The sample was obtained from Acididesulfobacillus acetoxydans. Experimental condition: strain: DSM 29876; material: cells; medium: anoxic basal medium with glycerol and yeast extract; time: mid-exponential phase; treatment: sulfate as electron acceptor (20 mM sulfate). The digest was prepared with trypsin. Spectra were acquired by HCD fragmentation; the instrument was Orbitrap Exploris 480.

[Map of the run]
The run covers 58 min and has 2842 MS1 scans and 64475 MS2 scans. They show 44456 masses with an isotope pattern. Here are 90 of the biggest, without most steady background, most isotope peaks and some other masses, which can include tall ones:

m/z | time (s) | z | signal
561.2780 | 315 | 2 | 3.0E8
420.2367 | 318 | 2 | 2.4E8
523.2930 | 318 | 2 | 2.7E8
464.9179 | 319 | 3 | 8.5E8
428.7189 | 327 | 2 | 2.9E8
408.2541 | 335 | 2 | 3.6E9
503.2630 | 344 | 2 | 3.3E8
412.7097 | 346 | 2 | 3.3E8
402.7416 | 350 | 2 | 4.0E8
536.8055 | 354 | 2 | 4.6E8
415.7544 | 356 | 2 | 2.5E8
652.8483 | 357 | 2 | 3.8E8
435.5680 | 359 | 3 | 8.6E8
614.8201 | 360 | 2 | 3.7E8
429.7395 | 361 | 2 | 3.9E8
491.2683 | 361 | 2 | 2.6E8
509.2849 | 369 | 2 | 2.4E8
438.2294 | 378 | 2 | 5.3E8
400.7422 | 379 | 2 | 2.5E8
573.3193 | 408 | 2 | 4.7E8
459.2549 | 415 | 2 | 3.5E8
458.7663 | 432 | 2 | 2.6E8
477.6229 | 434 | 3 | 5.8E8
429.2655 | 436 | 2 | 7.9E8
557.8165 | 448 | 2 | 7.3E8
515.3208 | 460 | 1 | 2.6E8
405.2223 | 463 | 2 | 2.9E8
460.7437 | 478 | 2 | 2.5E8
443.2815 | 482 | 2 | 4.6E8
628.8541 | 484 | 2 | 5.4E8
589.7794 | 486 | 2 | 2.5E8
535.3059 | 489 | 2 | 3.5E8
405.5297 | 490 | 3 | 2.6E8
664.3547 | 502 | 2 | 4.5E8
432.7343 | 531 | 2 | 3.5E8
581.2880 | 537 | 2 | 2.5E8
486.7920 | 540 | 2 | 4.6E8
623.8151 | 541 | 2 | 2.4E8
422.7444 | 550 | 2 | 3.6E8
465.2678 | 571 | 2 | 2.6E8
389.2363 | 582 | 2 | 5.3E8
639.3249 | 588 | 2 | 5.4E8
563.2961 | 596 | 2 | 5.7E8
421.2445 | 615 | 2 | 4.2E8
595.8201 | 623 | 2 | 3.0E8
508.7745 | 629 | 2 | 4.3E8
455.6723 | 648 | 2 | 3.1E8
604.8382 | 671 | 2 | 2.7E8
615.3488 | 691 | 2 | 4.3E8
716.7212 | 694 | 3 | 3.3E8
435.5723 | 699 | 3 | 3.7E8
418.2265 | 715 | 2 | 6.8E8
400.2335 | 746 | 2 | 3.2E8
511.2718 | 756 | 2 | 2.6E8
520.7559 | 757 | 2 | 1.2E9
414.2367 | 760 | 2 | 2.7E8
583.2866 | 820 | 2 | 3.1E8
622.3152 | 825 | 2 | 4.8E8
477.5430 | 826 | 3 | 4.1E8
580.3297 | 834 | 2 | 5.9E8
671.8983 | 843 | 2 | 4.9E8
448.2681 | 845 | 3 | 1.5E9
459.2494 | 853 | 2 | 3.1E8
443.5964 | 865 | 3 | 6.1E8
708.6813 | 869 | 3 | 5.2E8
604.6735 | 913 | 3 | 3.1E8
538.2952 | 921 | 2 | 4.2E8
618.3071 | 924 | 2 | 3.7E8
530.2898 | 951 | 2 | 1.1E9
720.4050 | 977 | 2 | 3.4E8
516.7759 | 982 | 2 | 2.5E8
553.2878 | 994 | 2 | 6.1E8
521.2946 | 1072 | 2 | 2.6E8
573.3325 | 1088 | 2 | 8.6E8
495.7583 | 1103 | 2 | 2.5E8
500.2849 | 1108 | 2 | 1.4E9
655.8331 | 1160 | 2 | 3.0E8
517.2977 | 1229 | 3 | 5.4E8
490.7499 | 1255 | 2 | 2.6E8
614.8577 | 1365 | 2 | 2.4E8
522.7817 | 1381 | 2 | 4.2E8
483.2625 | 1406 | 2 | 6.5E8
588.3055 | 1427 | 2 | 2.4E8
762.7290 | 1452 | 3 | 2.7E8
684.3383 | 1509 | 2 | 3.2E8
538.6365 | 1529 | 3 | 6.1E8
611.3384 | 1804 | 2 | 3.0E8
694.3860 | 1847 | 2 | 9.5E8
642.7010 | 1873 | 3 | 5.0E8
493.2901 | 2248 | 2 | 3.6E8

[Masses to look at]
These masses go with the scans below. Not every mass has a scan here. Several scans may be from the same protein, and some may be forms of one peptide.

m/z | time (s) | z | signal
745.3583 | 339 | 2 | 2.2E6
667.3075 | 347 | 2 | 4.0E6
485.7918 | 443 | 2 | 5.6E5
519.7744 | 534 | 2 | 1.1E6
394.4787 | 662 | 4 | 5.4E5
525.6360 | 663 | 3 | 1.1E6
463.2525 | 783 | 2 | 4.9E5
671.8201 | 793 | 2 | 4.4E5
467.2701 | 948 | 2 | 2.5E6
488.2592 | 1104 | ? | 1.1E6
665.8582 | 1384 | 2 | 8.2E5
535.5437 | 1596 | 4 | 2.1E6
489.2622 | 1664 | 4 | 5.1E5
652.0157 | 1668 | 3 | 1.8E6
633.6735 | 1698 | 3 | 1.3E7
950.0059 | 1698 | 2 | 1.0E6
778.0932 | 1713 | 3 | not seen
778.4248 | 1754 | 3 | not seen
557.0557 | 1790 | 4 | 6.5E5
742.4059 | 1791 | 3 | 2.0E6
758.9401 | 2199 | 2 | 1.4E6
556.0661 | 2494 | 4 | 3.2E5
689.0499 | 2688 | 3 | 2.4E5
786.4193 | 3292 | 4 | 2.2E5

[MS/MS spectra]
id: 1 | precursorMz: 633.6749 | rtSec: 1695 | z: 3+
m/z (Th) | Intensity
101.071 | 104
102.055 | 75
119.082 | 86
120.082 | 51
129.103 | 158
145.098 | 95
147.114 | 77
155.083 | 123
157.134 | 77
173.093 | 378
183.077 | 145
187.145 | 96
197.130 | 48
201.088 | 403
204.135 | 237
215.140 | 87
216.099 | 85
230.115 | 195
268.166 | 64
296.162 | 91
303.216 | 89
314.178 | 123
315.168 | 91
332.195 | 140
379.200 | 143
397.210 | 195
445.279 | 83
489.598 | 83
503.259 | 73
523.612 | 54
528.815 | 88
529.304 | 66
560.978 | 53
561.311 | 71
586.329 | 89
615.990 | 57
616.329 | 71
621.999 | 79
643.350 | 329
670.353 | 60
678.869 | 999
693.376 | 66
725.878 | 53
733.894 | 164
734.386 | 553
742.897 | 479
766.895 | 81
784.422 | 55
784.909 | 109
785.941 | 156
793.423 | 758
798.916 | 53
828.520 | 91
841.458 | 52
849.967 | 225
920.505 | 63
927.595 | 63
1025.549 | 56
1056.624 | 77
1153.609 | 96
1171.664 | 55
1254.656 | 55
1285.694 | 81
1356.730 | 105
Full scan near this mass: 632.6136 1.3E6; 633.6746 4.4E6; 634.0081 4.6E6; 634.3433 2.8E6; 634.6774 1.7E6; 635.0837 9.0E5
Shortlist:
1. EALTQANDEVNRILQGK, confident, 99%
Protein: Family 1 extracellular solute-binding protein (DEACI_1562, A0A8S0W7L6)
Marked peaks: 101.071 = imm. Q | 102.055 = a1 | 129.103 = y1-H2O | 147.114 = y1 | 173.093 = a2 | 183.077 = b2-H2O | 187.145 = int LT-CO | 197.130 = int LT-H2O | 201.088 = b2 | 204.135 = y2 | 215.140 = int LT | 230.115 = int TQ | 296.162 = b3-H2O | 315.168 = y3-NH3 | 332.195 = y3 | 397.210 = b4-H2O | 445.279 = y4 | 528.815 = y9^2 | 586.329 = y10^2 | 643.350 = y11^2 | 670.353 = y12-NH3^2 | 678.869 = y12^2 | 733.894 = y13-H2O^2 | 734.386 = y13-NH3^2 | 742.897 = y13^2 | 784.909 = y14-NH3^2 | 793.423 = y14^2 | 841.458 = y15-NH3^2 | 849.967 = y15^2 | 1056.624 = y9 | 1285.694 = y11 | 1356.730 = y12

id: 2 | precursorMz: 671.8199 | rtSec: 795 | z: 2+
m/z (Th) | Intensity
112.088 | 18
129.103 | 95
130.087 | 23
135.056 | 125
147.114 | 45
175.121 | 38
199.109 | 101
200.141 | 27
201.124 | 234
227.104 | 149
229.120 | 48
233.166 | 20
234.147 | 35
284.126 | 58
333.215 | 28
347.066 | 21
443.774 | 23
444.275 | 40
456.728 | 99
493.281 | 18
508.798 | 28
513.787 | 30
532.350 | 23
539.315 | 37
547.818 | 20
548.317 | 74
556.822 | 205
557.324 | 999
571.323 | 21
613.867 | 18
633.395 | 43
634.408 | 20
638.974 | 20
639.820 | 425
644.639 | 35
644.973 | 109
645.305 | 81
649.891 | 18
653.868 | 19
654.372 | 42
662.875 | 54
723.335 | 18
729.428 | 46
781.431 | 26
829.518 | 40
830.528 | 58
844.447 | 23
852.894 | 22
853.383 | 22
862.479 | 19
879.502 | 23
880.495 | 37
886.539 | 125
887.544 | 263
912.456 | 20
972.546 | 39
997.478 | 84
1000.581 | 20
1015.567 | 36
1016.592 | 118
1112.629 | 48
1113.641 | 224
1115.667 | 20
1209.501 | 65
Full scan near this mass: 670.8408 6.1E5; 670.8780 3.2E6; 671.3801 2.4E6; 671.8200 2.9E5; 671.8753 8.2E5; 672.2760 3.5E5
Shortlist: no confident match
Seems to contain ions of: DIPEGPVTAKVSK (2+), giving 147.114 = y1 | 229.120 = b2 | 234.147 = y2 | 333.215 = y3 | 633.395 = y6 | 829.518 = y8 | 886.539 = y9 | 1112.629 = y11

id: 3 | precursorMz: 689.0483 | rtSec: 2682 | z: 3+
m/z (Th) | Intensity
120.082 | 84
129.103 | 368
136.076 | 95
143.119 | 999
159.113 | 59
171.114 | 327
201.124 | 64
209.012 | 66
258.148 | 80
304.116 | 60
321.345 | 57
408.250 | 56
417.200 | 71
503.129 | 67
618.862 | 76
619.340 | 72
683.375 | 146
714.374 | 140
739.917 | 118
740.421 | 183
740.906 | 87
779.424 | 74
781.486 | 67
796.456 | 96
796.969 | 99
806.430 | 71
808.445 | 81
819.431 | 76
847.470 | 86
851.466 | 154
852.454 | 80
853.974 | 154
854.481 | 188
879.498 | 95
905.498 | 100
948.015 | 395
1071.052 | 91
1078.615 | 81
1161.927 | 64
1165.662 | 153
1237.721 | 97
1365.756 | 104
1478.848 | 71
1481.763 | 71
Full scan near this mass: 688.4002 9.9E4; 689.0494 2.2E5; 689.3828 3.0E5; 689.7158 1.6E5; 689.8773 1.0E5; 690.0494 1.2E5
Shortlist:
1. GISTDILEASAKAYLNALSK, confident, 99%
Protein: 2-isopropylmalate synthase (leuA, A0A8S0XXB5)
Marked peaks: 129.103 = y1-H2O | 136.076 = imm. Y | 143.119 = a2 | 171.114 = b2 | 201.124 = y4-NH3^2 | 258.148 = b3 | 304.116 = int STD | 417.200 = int ISTD | 618.862 = y12^2 | 683.375 = y13^2 | 739.917 = y14^2 | 740.421 = y14^2 isotope | 796.456 = y15^2 | 808.445 = y7 | 853.974 = y16^2 | 854.481 = y16^2 isotope | 879.498 = y8 | 948.015 = y18^2 | 1078.615 = y10 | 1165.662 = y11 | 1365.756 = y13 | 1478.848 = y14

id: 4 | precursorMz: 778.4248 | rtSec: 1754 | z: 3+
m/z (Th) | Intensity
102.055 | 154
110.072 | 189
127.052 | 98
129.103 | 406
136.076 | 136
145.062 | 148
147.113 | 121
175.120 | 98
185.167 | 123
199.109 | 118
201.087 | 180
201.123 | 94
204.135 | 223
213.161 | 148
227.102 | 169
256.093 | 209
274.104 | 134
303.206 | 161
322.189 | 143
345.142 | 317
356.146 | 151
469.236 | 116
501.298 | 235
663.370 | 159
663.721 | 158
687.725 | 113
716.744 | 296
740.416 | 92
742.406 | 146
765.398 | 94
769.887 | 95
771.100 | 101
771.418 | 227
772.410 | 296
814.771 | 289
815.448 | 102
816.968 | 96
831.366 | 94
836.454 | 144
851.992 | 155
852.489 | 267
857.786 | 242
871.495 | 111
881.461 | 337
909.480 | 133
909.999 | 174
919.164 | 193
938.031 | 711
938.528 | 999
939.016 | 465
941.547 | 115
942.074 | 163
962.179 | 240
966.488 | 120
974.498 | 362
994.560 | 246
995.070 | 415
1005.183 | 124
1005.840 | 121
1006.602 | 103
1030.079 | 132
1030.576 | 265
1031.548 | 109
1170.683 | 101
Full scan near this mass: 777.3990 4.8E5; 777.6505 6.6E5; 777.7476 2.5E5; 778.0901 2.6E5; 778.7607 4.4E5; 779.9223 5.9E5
Shortlist: none found

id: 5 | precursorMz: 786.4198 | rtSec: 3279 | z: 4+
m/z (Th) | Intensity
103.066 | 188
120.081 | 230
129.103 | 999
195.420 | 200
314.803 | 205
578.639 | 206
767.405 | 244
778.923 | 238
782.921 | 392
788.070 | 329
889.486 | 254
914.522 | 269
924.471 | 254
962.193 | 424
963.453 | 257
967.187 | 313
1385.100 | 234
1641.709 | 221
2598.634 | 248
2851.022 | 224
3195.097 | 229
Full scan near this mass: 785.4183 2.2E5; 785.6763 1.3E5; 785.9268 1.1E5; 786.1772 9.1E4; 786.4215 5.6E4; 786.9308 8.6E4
Shortlist: no peptide assigned

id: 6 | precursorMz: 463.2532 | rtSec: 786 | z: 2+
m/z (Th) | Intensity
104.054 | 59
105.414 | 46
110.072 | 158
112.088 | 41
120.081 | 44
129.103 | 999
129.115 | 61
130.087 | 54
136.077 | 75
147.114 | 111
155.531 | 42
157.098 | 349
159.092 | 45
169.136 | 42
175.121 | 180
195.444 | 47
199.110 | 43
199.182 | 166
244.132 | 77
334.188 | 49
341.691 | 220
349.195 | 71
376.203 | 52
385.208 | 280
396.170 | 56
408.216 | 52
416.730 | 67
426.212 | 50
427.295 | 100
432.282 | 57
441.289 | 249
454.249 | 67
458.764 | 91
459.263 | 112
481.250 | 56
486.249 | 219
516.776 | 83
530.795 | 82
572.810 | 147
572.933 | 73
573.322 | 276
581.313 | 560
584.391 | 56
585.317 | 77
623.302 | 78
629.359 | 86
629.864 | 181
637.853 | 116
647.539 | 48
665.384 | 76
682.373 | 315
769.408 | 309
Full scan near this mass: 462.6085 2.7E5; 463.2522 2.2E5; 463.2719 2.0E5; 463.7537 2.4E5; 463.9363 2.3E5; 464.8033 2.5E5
Shortlist:
1. GVSPVHMAK, confident, 99%
Protein: 2-isopropylmalate synthase (leuA, A0A8S0XXB5)
Marked peaks: 104.054 = imm. M | 110.072 = imm. H | 129.103 = a2 | 130.087 = y1-NH3 | 147.114 = y1 | 157.098 = b2 | 244.132 = b3 | 334.188 = int PVH | 341.691 = y6^2 | 349.195 = y3 | 376.203 = y7-H2O^2 | 385.208 = y7^2 | 454.249 = p-H2O^2 | 486.249 = y4 | 585.317 = y5 | 682.373 = y6 | 769.408 = y7

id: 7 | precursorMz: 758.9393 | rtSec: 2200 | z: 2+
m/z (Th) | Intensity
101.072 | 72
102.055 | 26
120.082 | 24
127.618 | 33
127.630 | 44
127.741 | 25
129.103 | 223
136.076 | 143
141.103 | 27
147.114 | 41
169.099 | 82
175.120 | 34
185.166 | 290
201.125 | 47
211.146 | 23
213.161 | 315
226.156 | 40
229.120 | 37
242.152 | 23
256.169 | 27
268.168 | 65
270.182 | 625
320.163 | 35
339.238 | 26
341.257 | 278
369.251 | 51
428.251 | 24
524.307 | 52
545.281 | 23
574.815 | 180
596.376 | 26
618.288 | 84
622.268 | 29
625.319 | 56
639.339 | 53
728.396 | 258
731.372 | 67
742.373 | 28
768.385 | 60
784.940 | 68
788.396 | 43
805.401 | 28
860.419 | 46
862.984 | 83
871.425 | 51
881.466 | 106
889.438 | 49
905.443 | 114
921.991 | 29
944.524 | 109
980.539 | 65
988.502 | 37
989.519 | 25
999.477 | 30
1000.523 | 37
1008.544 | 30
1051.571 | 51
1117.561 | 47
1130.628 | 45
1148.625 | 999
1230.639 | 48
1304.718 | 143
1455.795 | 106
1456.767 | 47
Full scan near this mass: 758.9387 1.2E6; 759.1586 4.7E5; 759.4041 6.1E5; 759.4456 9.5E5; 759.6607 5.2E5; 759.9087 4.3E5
Shortlist:
1. IVGVPAVLEDYTLK, confident, 99%
Protein: 2-isopropylmalate synthase (leuA, A0A8S0XXB5)
Marked peaks: 102.055 = imm. E | 129.103 = y1-H2O | 136.076 = imm. Y | 141.103 = int PA-CO | 147.114 = y1 | 169.099 = int PA | 185.166 = a2 | 213.161 = b2 | 268.168 = int VPA | 270.182 = b3 | 341.257 = a4 | 369.251 = b4 | 524.307 = y4 | 574.815 = y10^2 | 625.319 = int PAVLED | 639.339 = y5 | 768.385 = y6 | 881.466 = y7 | 980.539 = y8 | 1051.571 = y9 | 1148.625 = y10 | 1304.718 = y12
Likely also present: LDYNKAAELQYGVIPKLEKELGEAEGR (4+), giving 175.120 = y1 | 229.120 = b2 | 618.288 = y6 | 731.372 = y7 | 860.419 = y8 | 905.443 = b8 | 1117.561 = y10 | 1230.639 = y11 | 1455.795 = y13

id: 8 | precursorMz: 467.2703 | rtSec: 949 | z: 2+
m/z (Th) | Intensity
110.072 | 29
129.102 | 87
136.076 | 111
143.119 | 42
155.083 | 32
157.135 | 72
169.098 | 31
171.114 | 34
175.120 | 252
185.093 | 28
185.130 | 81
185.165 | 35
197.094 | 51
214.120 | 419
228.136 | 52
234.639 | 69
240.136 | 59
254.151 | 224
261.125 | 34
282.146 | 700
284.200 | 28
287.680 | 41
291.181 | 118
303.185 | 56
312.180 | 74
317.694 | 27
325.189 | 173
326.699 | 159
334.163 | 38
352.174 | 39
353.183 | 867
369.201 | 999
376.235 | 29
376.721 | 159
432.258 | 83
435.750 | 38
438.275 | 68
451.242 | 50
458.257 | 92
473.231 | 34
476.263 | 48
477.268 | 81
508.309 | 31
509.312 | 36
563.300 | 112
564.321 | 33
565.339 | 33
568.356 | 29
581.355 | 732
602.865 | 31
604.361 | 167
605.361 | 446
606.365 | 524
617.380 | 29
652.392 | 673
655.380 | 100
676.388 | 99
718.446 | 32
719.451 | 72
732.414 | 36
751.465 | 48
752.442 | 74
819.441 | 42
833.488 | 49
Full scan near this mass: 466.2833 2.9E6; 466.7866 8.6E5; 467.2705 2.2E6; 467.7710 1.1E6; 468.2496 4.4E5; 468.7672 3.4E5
Shortlist:
1. (-17.03)-QAVALVGHR, confident, 99%
Protein: Probable nicotinate-nucleotide pyrophosphorylase [carboxylating] (DEACI_0556, A0A8S0WE80)
Marked peaks: 110.072 = imm. H | 143.119 = int AV-CO | 155.083 = a2 | 157.135 = int AL-CO | 171.114 = int AV | 175.120 = y1 | 185.130 = int AL | 234.639 = y4^2 | 254.151 = a3 | 282.146 = b3 | 284.200 = int VAL | 291.181 = y5^2 | 312.180 = y2 | 325.189 = a4 | 326.699 = y6^2 | 352.174 = y3-NH3 | 353.183 = b4 | 369.201 = y3 | 376.235 = y7^2 | 451.242 = y4-NH3 | 565.339 = b6 | 581.355 = y5 | 652.392 = y6 | 751.465 = y7

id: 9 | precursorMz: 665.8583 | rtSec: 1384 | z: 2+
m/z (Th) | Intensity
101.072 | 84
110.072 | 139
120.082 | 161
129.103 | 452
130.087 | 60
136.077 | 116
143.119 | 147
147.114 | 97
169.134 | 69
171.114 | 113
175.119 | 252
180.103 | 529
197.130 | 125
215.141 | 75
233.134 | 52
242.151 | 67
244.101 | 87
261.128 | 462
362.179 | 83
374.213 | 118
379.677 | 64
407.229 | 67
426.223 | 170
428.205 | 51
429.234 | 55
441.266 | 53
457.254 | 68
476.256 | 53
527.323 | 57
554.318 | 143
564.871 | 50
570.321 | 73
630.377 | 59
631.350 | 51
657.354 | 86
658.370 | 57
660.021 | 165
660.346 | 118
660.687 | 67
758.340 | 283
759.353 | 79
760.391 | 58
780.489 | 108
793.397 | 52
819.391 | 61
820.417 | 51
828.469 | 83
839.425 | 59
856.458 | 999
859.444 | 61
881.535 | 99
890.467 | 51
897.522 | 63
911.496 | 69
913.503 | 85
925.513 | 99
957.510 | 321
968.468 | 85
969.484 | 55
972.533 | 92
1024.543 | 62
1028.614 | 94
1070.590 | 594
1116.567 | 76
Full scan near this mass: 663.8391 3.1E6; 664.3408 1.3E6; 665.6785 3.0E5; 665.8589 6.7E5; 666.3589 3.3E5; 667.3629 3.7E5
Shortlist:
1. LM(+15.99)LTPEQVVER, probable, 90%
Protein: 2-isopropylmalate synthase (leuA, A0A8S0XXB5)
Marked peaks: 101.072 = imm. Q | 175.119 = y1 | 197.130 = b2-CH4SO | 233.134 = a2 | 261.128 = b2 | 362.179 = int M(+15.99)LT | 374.213 = b3 | 457.254 = b4-H2O | 839.425 = y7-NH3 | 856.458 = y7 | 957.510 = y8 | 1070.590 = y9

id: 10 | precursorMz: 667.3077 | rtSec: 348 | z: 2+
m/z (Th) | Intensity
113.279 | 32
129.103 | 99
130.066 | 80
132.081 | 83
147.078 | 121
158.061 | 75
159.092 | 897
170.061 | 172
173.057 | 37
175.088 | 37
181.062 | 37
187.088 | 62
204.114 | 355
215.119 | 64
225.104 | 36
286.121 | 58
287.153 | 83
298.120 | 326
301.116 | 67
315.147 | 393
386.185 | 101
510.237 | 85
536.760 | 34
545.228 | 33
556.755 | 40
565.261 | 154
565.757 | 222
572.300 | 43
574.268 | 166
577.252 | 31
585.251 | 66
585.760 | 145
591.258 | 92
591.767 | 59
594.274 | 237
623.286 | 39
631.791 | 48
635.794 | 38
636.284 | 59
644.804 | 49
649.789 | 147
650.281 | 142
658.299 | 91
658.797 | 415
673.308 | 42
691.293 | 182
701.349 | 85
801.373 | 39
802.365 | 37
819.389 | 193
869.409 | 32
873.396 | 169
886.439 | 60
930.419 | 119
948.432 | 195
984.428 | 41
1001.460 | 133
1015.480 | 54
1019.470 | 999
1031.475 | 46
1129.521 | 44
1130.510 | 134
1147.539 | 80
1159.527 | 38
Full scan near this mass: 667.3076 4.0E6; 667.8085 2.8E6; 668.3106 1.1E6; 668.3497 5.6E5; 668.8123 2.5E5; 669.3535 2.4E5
Shortlist:
1. WQAEKKDEGDGA, confident, 99%
Protein: Probable nicotinate-nucleotide pyrophosphorylase [carboxylating] (DEACI_0556, A0A8S0WE80)
Marked peaks: 147.078 = y2 | 159.092 = imm. W | 173.057 = int GD | 287.153 = a2 | 298.120 = b2-NH3 | 301.116 = y4-H2O | 315.147 = b2 | 386.185 = b3 | 510.237 = y10^2 | 536.760 = b9^2 | 565.261 = y11-H2O^2 | 565.757 = y11-NH3^2 | 574.268 = y11^2 | 585.760 = b10-NH3^2 | 594.274 = b10^2 | 658.299 = p-H2O^2 | 658.797 = p-NH3^2 | 691.293 = y7 | 801.373 = y8-H2O | 802.365 = y8-NH3 | 819.389 = y8 | 886.439 = b7 | 930.419 = y9-H2O | 948.432 = y9 | 1001.460 = y10-H2O | 1015.480 = b8 | 1019.470 = y10 | 1129.521 = y11-H2O | 1130.510 = y11-NH3 | 1147.539 = y11

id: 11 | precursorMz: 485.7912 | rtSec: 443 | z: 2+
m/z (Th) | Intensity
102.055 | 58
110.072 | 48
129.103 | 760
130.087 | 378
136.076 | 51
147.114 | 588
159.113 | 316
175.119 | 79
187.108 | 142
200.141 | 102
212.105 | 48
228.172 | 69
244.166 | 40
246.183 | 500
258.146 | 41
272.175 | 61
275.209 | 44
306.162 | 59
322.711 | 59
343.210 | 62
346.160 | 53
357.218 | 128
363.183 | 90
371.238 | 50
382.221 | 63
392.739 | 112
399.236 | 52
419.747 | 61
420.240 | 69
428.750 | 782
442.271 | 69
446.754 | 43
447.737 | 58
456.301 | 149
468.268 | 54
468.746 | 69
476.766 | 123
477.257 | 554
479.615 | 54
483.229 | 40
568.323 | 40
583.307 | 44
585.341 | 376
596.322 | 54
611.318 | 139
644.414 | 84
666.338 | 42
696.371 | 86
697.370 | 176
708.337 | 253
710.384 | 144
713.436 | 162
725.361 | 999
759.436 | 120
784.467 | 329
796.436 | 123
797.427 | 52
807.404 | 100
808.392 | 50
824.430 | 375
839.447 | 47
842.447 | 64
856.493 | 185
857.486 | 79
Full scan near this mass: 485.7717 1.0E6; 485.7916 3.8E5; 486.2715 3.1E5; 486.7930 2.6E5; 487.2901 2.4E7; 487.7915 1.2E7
Shortlist:
1. SVAKELAPR, confident, 99%
Protein: 3-oxoacyl-[acyl-carrier-protein] reductase (DEACI_0864, A0A8S0Y015)
Marked peaks: 102.055 = imm. E | 159.113 = a2 | 175.119 = y1 | 187.108 = b2 | 258.146 = b3 | 272.175 = y2 | 343.210 = y3 | 357.218 = y6^2 | 392.739 = y7^2 | 442.271 = y8^2 | 456.301 = y4 | 585.341 = y5 | 713.436 = y6 | 784.467 = y7

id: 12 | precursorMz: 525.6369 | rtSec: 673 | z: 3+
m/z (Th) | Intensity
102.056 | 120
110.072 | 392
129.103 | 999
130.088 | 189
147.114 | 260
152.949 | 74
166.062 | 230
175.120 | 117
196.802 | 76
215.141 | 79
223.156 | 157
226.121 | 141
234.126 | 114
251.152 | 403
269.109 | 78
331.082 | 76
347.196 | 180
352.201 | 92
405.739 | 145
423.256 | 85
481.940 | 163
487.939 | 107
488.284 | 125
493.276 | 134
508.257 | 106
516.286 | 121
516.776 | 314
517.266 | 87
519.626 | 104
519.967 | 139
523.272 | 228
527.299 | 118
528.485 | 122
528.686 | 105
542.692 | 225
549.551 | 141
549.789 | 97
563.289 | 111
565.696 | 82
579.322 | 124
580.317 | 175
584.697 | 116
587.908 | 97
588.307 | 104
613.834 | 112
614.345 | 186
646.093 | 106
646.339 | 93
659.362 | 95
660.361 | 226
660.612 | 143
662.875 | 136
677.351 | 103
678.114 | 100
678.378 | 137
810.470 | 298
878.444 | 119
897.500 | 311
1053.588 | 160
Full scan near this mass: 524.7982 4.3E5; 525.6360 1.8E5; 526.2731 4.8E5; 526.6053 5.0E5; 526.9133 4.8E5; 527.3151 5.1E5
Shortlist:
1. IHTGIGVSPVHMAKK, confident, 99%
Protein: 2-isopropylmalate synthase (leuA, A0A8S0XXB5)
Marked peaks: 110.072 = imm. H | 129.103 = y1-H2O | 130.088 = y1-NH3 | 147.114 = y1 | 223.156 = a2 | 251.152 = b2 | 352.201 = b3 | 405.739 = y7^2 | 487.939 = y14^3 | 519.626 = p-H2O^3 | 519.967 = p-NH3^3 | 527.299 = y10^2 | 579.322 = b6 | 614.345 = y5 | 662.875 = y13^2 | 810.470 = y7 | 897.500 = y8 | 1053.588 = y10

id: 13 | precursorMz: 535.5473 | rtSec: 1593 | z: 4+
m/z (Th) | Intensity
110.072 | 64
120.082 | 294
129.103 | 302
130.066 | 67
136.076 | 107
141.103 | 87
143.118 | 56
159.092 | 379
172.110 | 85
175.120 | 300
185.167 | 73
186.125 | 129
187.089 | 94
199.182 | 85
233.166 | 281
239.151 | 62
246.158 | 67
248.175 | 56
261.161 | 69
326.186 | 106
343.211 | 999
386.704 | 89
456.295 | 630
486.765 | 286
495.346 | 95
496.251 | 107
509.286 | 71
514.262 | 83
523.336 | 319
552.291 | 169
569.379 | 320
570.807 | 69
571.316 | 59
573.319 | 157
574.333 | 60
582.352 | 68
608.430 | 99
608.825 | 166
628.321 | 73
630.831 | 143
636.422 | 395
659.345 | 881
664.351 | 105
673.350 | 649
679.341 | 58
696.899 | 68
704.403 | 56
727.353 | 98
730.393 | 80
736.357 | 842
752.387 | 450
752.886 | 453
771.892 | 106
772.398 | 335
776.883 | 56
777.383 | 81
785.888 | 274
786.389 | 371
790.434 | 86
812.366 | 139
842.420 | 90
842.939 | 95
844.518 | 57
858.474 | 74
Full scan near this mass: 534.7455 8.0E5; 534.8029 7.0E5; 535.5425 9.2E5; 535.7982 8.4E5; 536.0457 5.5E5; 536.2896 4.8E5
Shortlist:
1. GKAWKFGHDIDTDVIIPAR, probable, 90%
Protein: 3-isopropylmalate dehydratase small subunit (leuD, A0A8S0W3G7)
Marked peaks: 110.072 = imm. H | 120.082 = imm. F | 159.092 = imm. W | 172.110 = y3^2 | 175.120 = y1 | 186.125 = b2 | 239.151 = b3-H2O | 246.158 = y2 | 326.186 = y3-NH3 | 343.211 = y3 | 456.295 = y4 | 514.262 = b9^2 | 569.379 = y5 | 570.807 = b10^2 | 628.321 = b11^2 | 727.353 = b13-H2O^2 | 736.357 = b13^2 | 776.883 = b14-H2O^2 | 777.383 = b14-NH3^2 | 785.888 = b14^2 | 786.389 = b14^2 isotope

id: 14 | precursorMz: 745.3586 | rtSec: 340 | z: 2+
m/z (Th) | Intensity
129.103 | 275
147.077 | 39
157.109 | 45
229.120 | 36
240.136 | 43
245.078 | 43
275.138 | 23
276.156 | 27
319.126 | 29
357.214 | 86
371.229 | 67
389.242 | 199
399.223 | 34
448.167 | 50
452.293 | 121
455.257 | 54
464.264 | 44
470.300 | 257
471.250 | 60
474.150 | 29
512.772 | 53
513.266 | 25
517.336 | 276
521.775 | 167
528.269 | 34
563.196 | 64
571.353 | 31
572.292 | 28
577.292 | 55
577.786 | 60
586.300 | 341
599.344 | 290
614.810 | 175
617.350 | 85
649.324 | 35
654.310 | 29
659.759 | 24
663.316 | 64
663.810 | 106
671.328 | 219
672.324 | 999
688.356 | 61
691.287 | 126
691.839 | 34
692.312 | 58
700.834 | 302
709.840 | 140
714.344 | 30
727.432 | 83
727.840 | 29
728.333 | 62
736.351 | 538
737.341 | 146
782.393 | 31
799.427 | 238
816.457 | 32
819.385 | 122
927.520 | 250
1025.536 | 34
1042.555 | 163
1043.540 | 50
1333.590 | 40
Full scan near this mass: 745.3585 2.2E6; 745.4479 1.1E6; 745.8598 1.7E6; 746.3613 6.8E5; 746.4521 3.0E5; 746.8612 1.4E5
Against scan 10, the neutral mass is about 156.10 Da heavier. The peaks in common include that scan's y2, y7 and y8. Moved by the same mass, divided by the ion's charge: scan 10's b2 to 471.250 (b3 here), b7 to 1042.555 (b8 here), b9^2 to 614.810 (b10^2 here), b10^2 to 672.324 (b11^2 here).
Shortlist:
1. RWQAEKKDEGDGA, confident, 99%
Protein: Probable nicotinate-nucleotide pyrophosphorylase [carboxylating] (DEACI_0556, A0A8S0WE80)
Marked peaks: 147.077 = y2 | 245.078 = int DE | 319.126 = y4 | 448.167 = y5 | 455.257 = b7-H2O^2 | 464.264 = b7^2 | 471.250 = b3 | 512.772 = b8-H2O^2 | 513.266 = b8-NH3^2 | 521.775 = b8^2 | 563.196 = y6 | 577.292 = b9-H2O^2 | 577.786 = b9-NH3^2 | 586.300 = b9^2 | 614.810 = b10^2 | 654.310 = b5-NH3 | 663.316 = b11-H2O^2 | 663.810 = b11-NH3^2 | 671.328 = b5 | 672.324 = b11^2 | 691.287 = y7 | 692.312 = b12-NH3^2 | 700.834 = b12^2 | 736.351 = p-H2O^2 | 782.393 = b6-NH3 | 799.427 = b6 | 819.385 = y8 | 927.520 = b7 | 1042.555 = b8

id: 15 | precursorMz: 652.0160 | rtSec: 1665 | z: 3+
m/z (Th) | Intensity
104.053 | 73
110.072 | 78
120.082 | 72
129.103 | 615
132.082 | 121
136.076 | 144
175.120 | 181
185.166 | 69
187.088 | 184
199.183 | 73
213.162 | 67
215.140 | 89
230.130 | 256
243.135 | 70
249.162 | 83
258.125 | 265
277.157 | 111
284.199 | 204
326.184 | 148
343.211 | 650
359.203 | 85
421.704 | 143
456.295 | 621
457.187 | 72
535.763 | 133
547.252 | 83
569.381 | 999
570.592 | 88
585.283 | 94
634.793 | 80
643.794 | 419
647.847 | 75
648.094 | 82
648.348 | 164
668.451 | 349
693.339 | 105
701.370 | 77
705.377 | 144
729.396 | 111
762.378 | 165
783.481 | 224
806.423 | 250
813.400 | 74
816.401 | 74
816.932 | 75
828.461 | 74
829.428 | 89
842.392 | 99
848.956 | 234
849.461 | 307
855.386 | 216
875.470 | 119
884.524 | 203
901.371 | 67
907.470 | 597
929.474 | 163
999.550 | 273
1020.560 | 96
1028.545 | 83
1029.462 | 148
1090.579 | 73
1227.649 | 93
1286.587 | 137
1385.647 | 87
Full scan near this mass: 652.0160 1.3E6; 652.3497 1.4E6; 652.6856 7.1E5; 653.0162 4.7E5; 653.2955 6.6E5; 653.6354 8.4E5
Relative to scan 13, this peptide measures about 185.13 Da lighter. Recurring here: that scan's y1, y3, y4 and y5. Shifted by that mass, divided by the ion's charge: that scan's b9^2 to 421.704 (b7^2 here), b11^2 to 535.763 (b9^2 here), b13^2 to 643.794 (b11^2 here).
Shortlist:
1. AWKFGHDIDTDVIIPAR, confident, 99%
Protein: 3-isopropylmalate dehydratase small subunit (leuD, A0A8S0W3G7)
Marked peaks: 110.072 = imm. H | 120.082 = imm. F | 175.120 = y1 | 185.166 = int VI-CO | 213.162 = int VI | 230.130 = a2 | 258.125 = b2 | 326.184 = y3-NH3 | 343.211 = y3 | 421.704 = b7^2 | 456.295 = y4 | 457.187 = int FGHD | 535.763 = b9^2 | 569.381 = y5 | 634.793 = b11-H2O^2 | 643.794 = b11^2 | 668.451 = y6 | 693.339 = b12^2 | 783.481 = y7 | 806.423 = b14^2 | 842.392 = b7 | 848.956 = y15^2 | 849.461 = y15^2 isotope | 884.524 = y8 | 999.550 = y9 | 1227.649 = y11 | 1286.587 = b11 | 1385.647 = b12

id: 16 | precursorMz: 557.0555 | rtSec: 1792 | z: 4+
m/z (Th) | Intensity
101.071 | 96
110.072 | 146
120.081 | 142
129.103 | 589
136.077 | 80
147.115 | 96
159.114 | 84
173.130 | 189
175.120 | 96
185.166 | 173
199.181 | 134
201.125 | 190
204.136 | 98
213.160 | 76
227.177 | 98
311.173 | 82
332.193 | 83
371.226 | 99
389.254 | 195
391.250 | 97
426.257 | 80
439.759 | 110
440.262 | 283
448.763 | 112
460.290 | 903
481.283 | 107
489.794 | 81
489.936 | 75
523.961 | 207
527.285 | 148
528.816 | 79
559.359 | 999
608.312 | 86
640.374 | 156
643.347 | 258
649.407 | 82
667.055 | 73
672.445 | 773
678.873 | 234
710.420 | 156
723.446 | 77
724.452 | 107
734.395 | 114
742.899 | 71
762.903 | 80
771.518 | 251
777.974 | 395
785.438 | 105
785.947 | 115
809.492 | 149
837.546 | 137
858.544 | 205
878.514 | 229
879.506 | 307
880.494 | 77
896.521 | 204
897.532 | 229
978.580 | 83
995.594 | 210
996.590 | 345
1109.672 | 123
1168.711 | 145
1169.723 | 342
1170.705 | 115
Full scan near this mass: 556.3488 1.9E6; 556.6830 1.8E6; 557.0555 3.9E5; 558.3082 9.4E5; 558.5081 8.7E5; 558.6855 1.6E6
Compared with scan 1, this peptide measures about 326.19 Da heavier. Recurring here: that scan's y1, y2, y3, y9^2, y11^2, y12^2 and y13^2. Shifted by that mass: scan 1's b2 to 527.285 (b5 here).
Shortlist:
1. TPKEALTQANDEVNRILQGK, probable, 90%
Protein: Family 1 extracellular solute-binding protein (DEACI_1562, A0A8S0W7L6)
Marked peaks: 101.071 = imm. Q | 129.103 = y1-H2O | 147.115 = y1 | 204.136 = y2 | 332.193 = y3 | 527.285 = b5 | 528.816 = y9^2 | 640.374 = b6 | 643.347 = y11^2 | 678.873 = y12^2 | 734.395 = y13-NH3^2 | 742.899 = y13^2
Likely also present: LSGLKPNVSVLVATIR (3+), giving 175.120 = y1 | 201.125 = b2 | 389.254 = y3 | 460.290 = y4 | 559.359 = y5 | 672.445 = y6 | 771.518 = y7 | 809.492 = b8 | 858.544 = y8 | 995.594 = b10 | 1168.711 = y11

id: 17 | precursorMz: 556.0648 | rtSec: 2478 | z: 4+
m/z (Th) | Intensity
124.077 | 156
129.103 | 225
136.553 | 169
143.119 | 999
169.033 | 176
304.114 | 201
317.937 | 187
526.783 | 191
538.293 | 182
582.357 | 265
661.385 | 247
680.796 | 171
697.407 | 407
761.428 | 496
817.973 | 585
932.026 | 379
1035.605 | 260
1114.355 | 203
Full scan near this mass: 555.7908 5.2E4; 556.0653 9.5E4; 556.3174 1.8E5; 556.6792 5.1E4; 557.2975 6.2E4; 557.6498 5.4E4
Compared with scan 3, the neutral mass is about 156.11 Da heavier. Moved by the same mass, divided by the ion's charge: scan 3's y8 to 1035.605 (y9 here), y13^2 to 761.428 (y14^2 here), y14^2 to 817.973 (y15^2 here), y16^2 to 932.026 (y17^2 here).
Shortlist:
1. GISTDILEASAKAYLNALSKR, probable, 90%
Protein: 2-isopropylmalate synthase (leuA, A0A8S0XXB5)
Marked peaks: 143.119 = a2 | 304.114 = int STD | 582.357 = y10^2 | 661.385 = y12^2 | 761.428 = y14^2 | 817.973 = y15^2 | 932.026 = y17^2 | 1035.605 = y9

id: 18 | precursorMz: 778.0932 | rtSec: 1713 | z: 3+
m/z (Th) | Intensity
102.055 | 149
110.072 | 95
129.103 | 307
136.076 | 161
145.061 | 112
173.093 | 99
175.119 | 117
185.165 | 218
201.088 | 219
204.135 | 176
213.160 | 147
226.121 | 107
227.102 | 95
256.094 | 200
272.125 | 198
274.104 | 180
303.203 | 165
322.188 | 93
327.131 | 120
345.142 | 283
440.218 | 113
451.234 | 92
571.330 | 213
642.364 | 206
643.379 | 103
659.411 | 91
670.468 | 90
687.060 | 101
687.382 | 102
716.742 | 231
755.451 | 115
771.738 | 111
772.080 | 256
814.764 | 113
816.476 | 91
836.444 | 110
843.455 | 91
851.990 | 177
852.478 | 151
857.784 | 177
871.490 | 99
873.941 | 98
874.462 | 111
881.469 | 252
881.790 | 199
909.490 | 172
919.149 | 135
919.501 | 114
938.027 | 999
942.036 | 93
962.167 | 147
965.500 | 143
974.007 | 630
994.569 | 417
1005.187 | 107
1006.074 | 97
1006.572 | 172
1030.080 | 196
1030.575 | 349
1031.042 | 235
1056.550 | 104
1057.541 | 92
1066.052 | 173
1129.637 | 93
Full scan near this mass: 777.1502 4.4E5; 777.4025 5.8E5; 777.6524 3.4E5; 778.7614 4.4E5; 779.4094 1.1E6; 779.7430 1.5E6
Shortlist:
1. GSEALGDATVKLRYPDGSLVVGK, probable, 90%
Protein: 2-isopropylmalate synthase (leuA, A0A8S0XXB5)
Marked peaks: 102.055 = imm. E | 129.103 = y1-H2O | 136.076 = imm. Y | 145.061 = b2 | 204.135 = y2 | 256.094 = b3-H2O | 274.104 = b3 | 303.203 = y3 | 327.131 = b4-H2O | 345.142 = b4 | 440.218 = b5-H2O | 659.411 = y7 | 687.060 = y20^3 | 772.080 = p-H2O^3 | 816.476 = y15^2 | 851.990 = y16^2 | 871.490 = y9 | 938.027 = y18^2 | 994.569 = y19^2 | 1030.080 = y20^2 | 1030.575 = y20^2 isotope | 1056.550 = b21-NH3^2

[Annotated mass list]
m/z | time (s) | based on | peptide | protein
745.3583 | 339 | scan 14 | RWQAEKKDEGDGA | Probable nicotinate-nucleotide pyrophosphorylase [carboxylating] (A0A8S0WE80)
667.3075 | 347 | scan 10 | WQAEKKDEGDGA | Probable nicotinate-nucleotide pyrophosphorylase [carboxylating] (A0A8S0WE80)
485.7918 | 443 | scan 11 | SVAKELAPR | 3-oxoacyl-[acyl-carrier-protein] reductase (A0A8S0Y015)
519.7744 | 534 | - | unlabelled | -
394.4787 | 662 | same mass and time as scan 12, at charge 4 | IHTGIGVSPVHMAKK | leuA
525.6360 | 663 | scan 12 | IHTGIGVSPVHMAKK | leuA
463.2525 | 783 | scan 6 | GVSPVHMAK | leuA
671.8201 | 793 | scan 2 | unlabelled | -
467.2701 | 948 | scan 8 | (-17.03)-QAVALVGHR | Probable nicotinate-nucleotide pyrophosphorylase [carboxylating] (A0A8S0WE80)
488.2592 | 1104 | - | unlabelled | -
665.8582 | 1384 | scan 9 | LM(+15.99)LTPEQVVER | leuA
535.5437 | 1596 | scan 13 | GKAWKFGHDIDTDVIIPAR | leuD
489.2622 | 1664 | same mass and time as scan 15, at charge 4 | AWKFGHDIDTDVIIPAR | leuD
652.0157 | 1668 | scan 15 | AWKFGHDIDTDVIIPAR | leuD
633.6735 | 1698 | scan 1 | EALTQANDEVNRILQGK | Family 1 extracellular solute-binding protein (A0A8S0W7L6)
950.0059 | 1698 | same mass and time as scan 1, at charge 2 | EALTQANDEVNRILQGK | Family 1 extracellular solute-binding protein (A0A8S0W7L6)
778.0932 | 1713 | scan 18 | GSEALGDATVKLRYPDGSLVVGK | leuA
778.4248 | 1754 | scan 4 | unlabelled | -
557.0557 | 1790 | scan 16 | TPKEALTQANDEVNRILQGK | Family 1 extracellular solute-binding protein (A0A8S0W7L6)
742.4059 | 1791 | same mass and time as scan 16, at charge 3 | TPKEALTQANDEVNRILQGK | Family 1 extracellular solute-binding protein (A0A8S0W7L6)
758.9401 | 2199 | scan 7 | IVGVPAVLEDYTLK | leuA
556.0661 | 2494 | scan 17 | GISTDILEASAKAYLNALSKR | leuA
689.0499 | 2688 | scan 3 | GISTDILEASAKAYLNALSK | leuA
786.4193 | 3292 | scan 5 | unlabelled | -

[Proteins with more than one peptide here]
- Scans 1 and 16: 2 peptides of Family 1 extracellular solute-binding protein (DEACI_1562, A0A8S0W7L6). These scans cover residues 416-435 of its 435 residues.
- Scans 3, 6, 7, 9, 12, 17 and 18: 7 peptides of 2-isopropylmalate synthase (leuA, A0A8S0XXB5). These scans cover residues 95-120, 436-449 and 454-497 of its 505 residues.
- Scans 8, 10 and 14: 3 peptides of Probable nicotinate-nucleotide pyrophosphorylase [carboxylating] (DEACI_0556, A0A8S0WE80). These scans cover residues 224-232 and 285-297 of its 297 residues.
- Scans 13 and 15: 2 peptides of 3-isopropylmalate dehydratase small subunit (leuD, A0A8S0W3G7). These scans cover residues 2-20 of its 162 residues.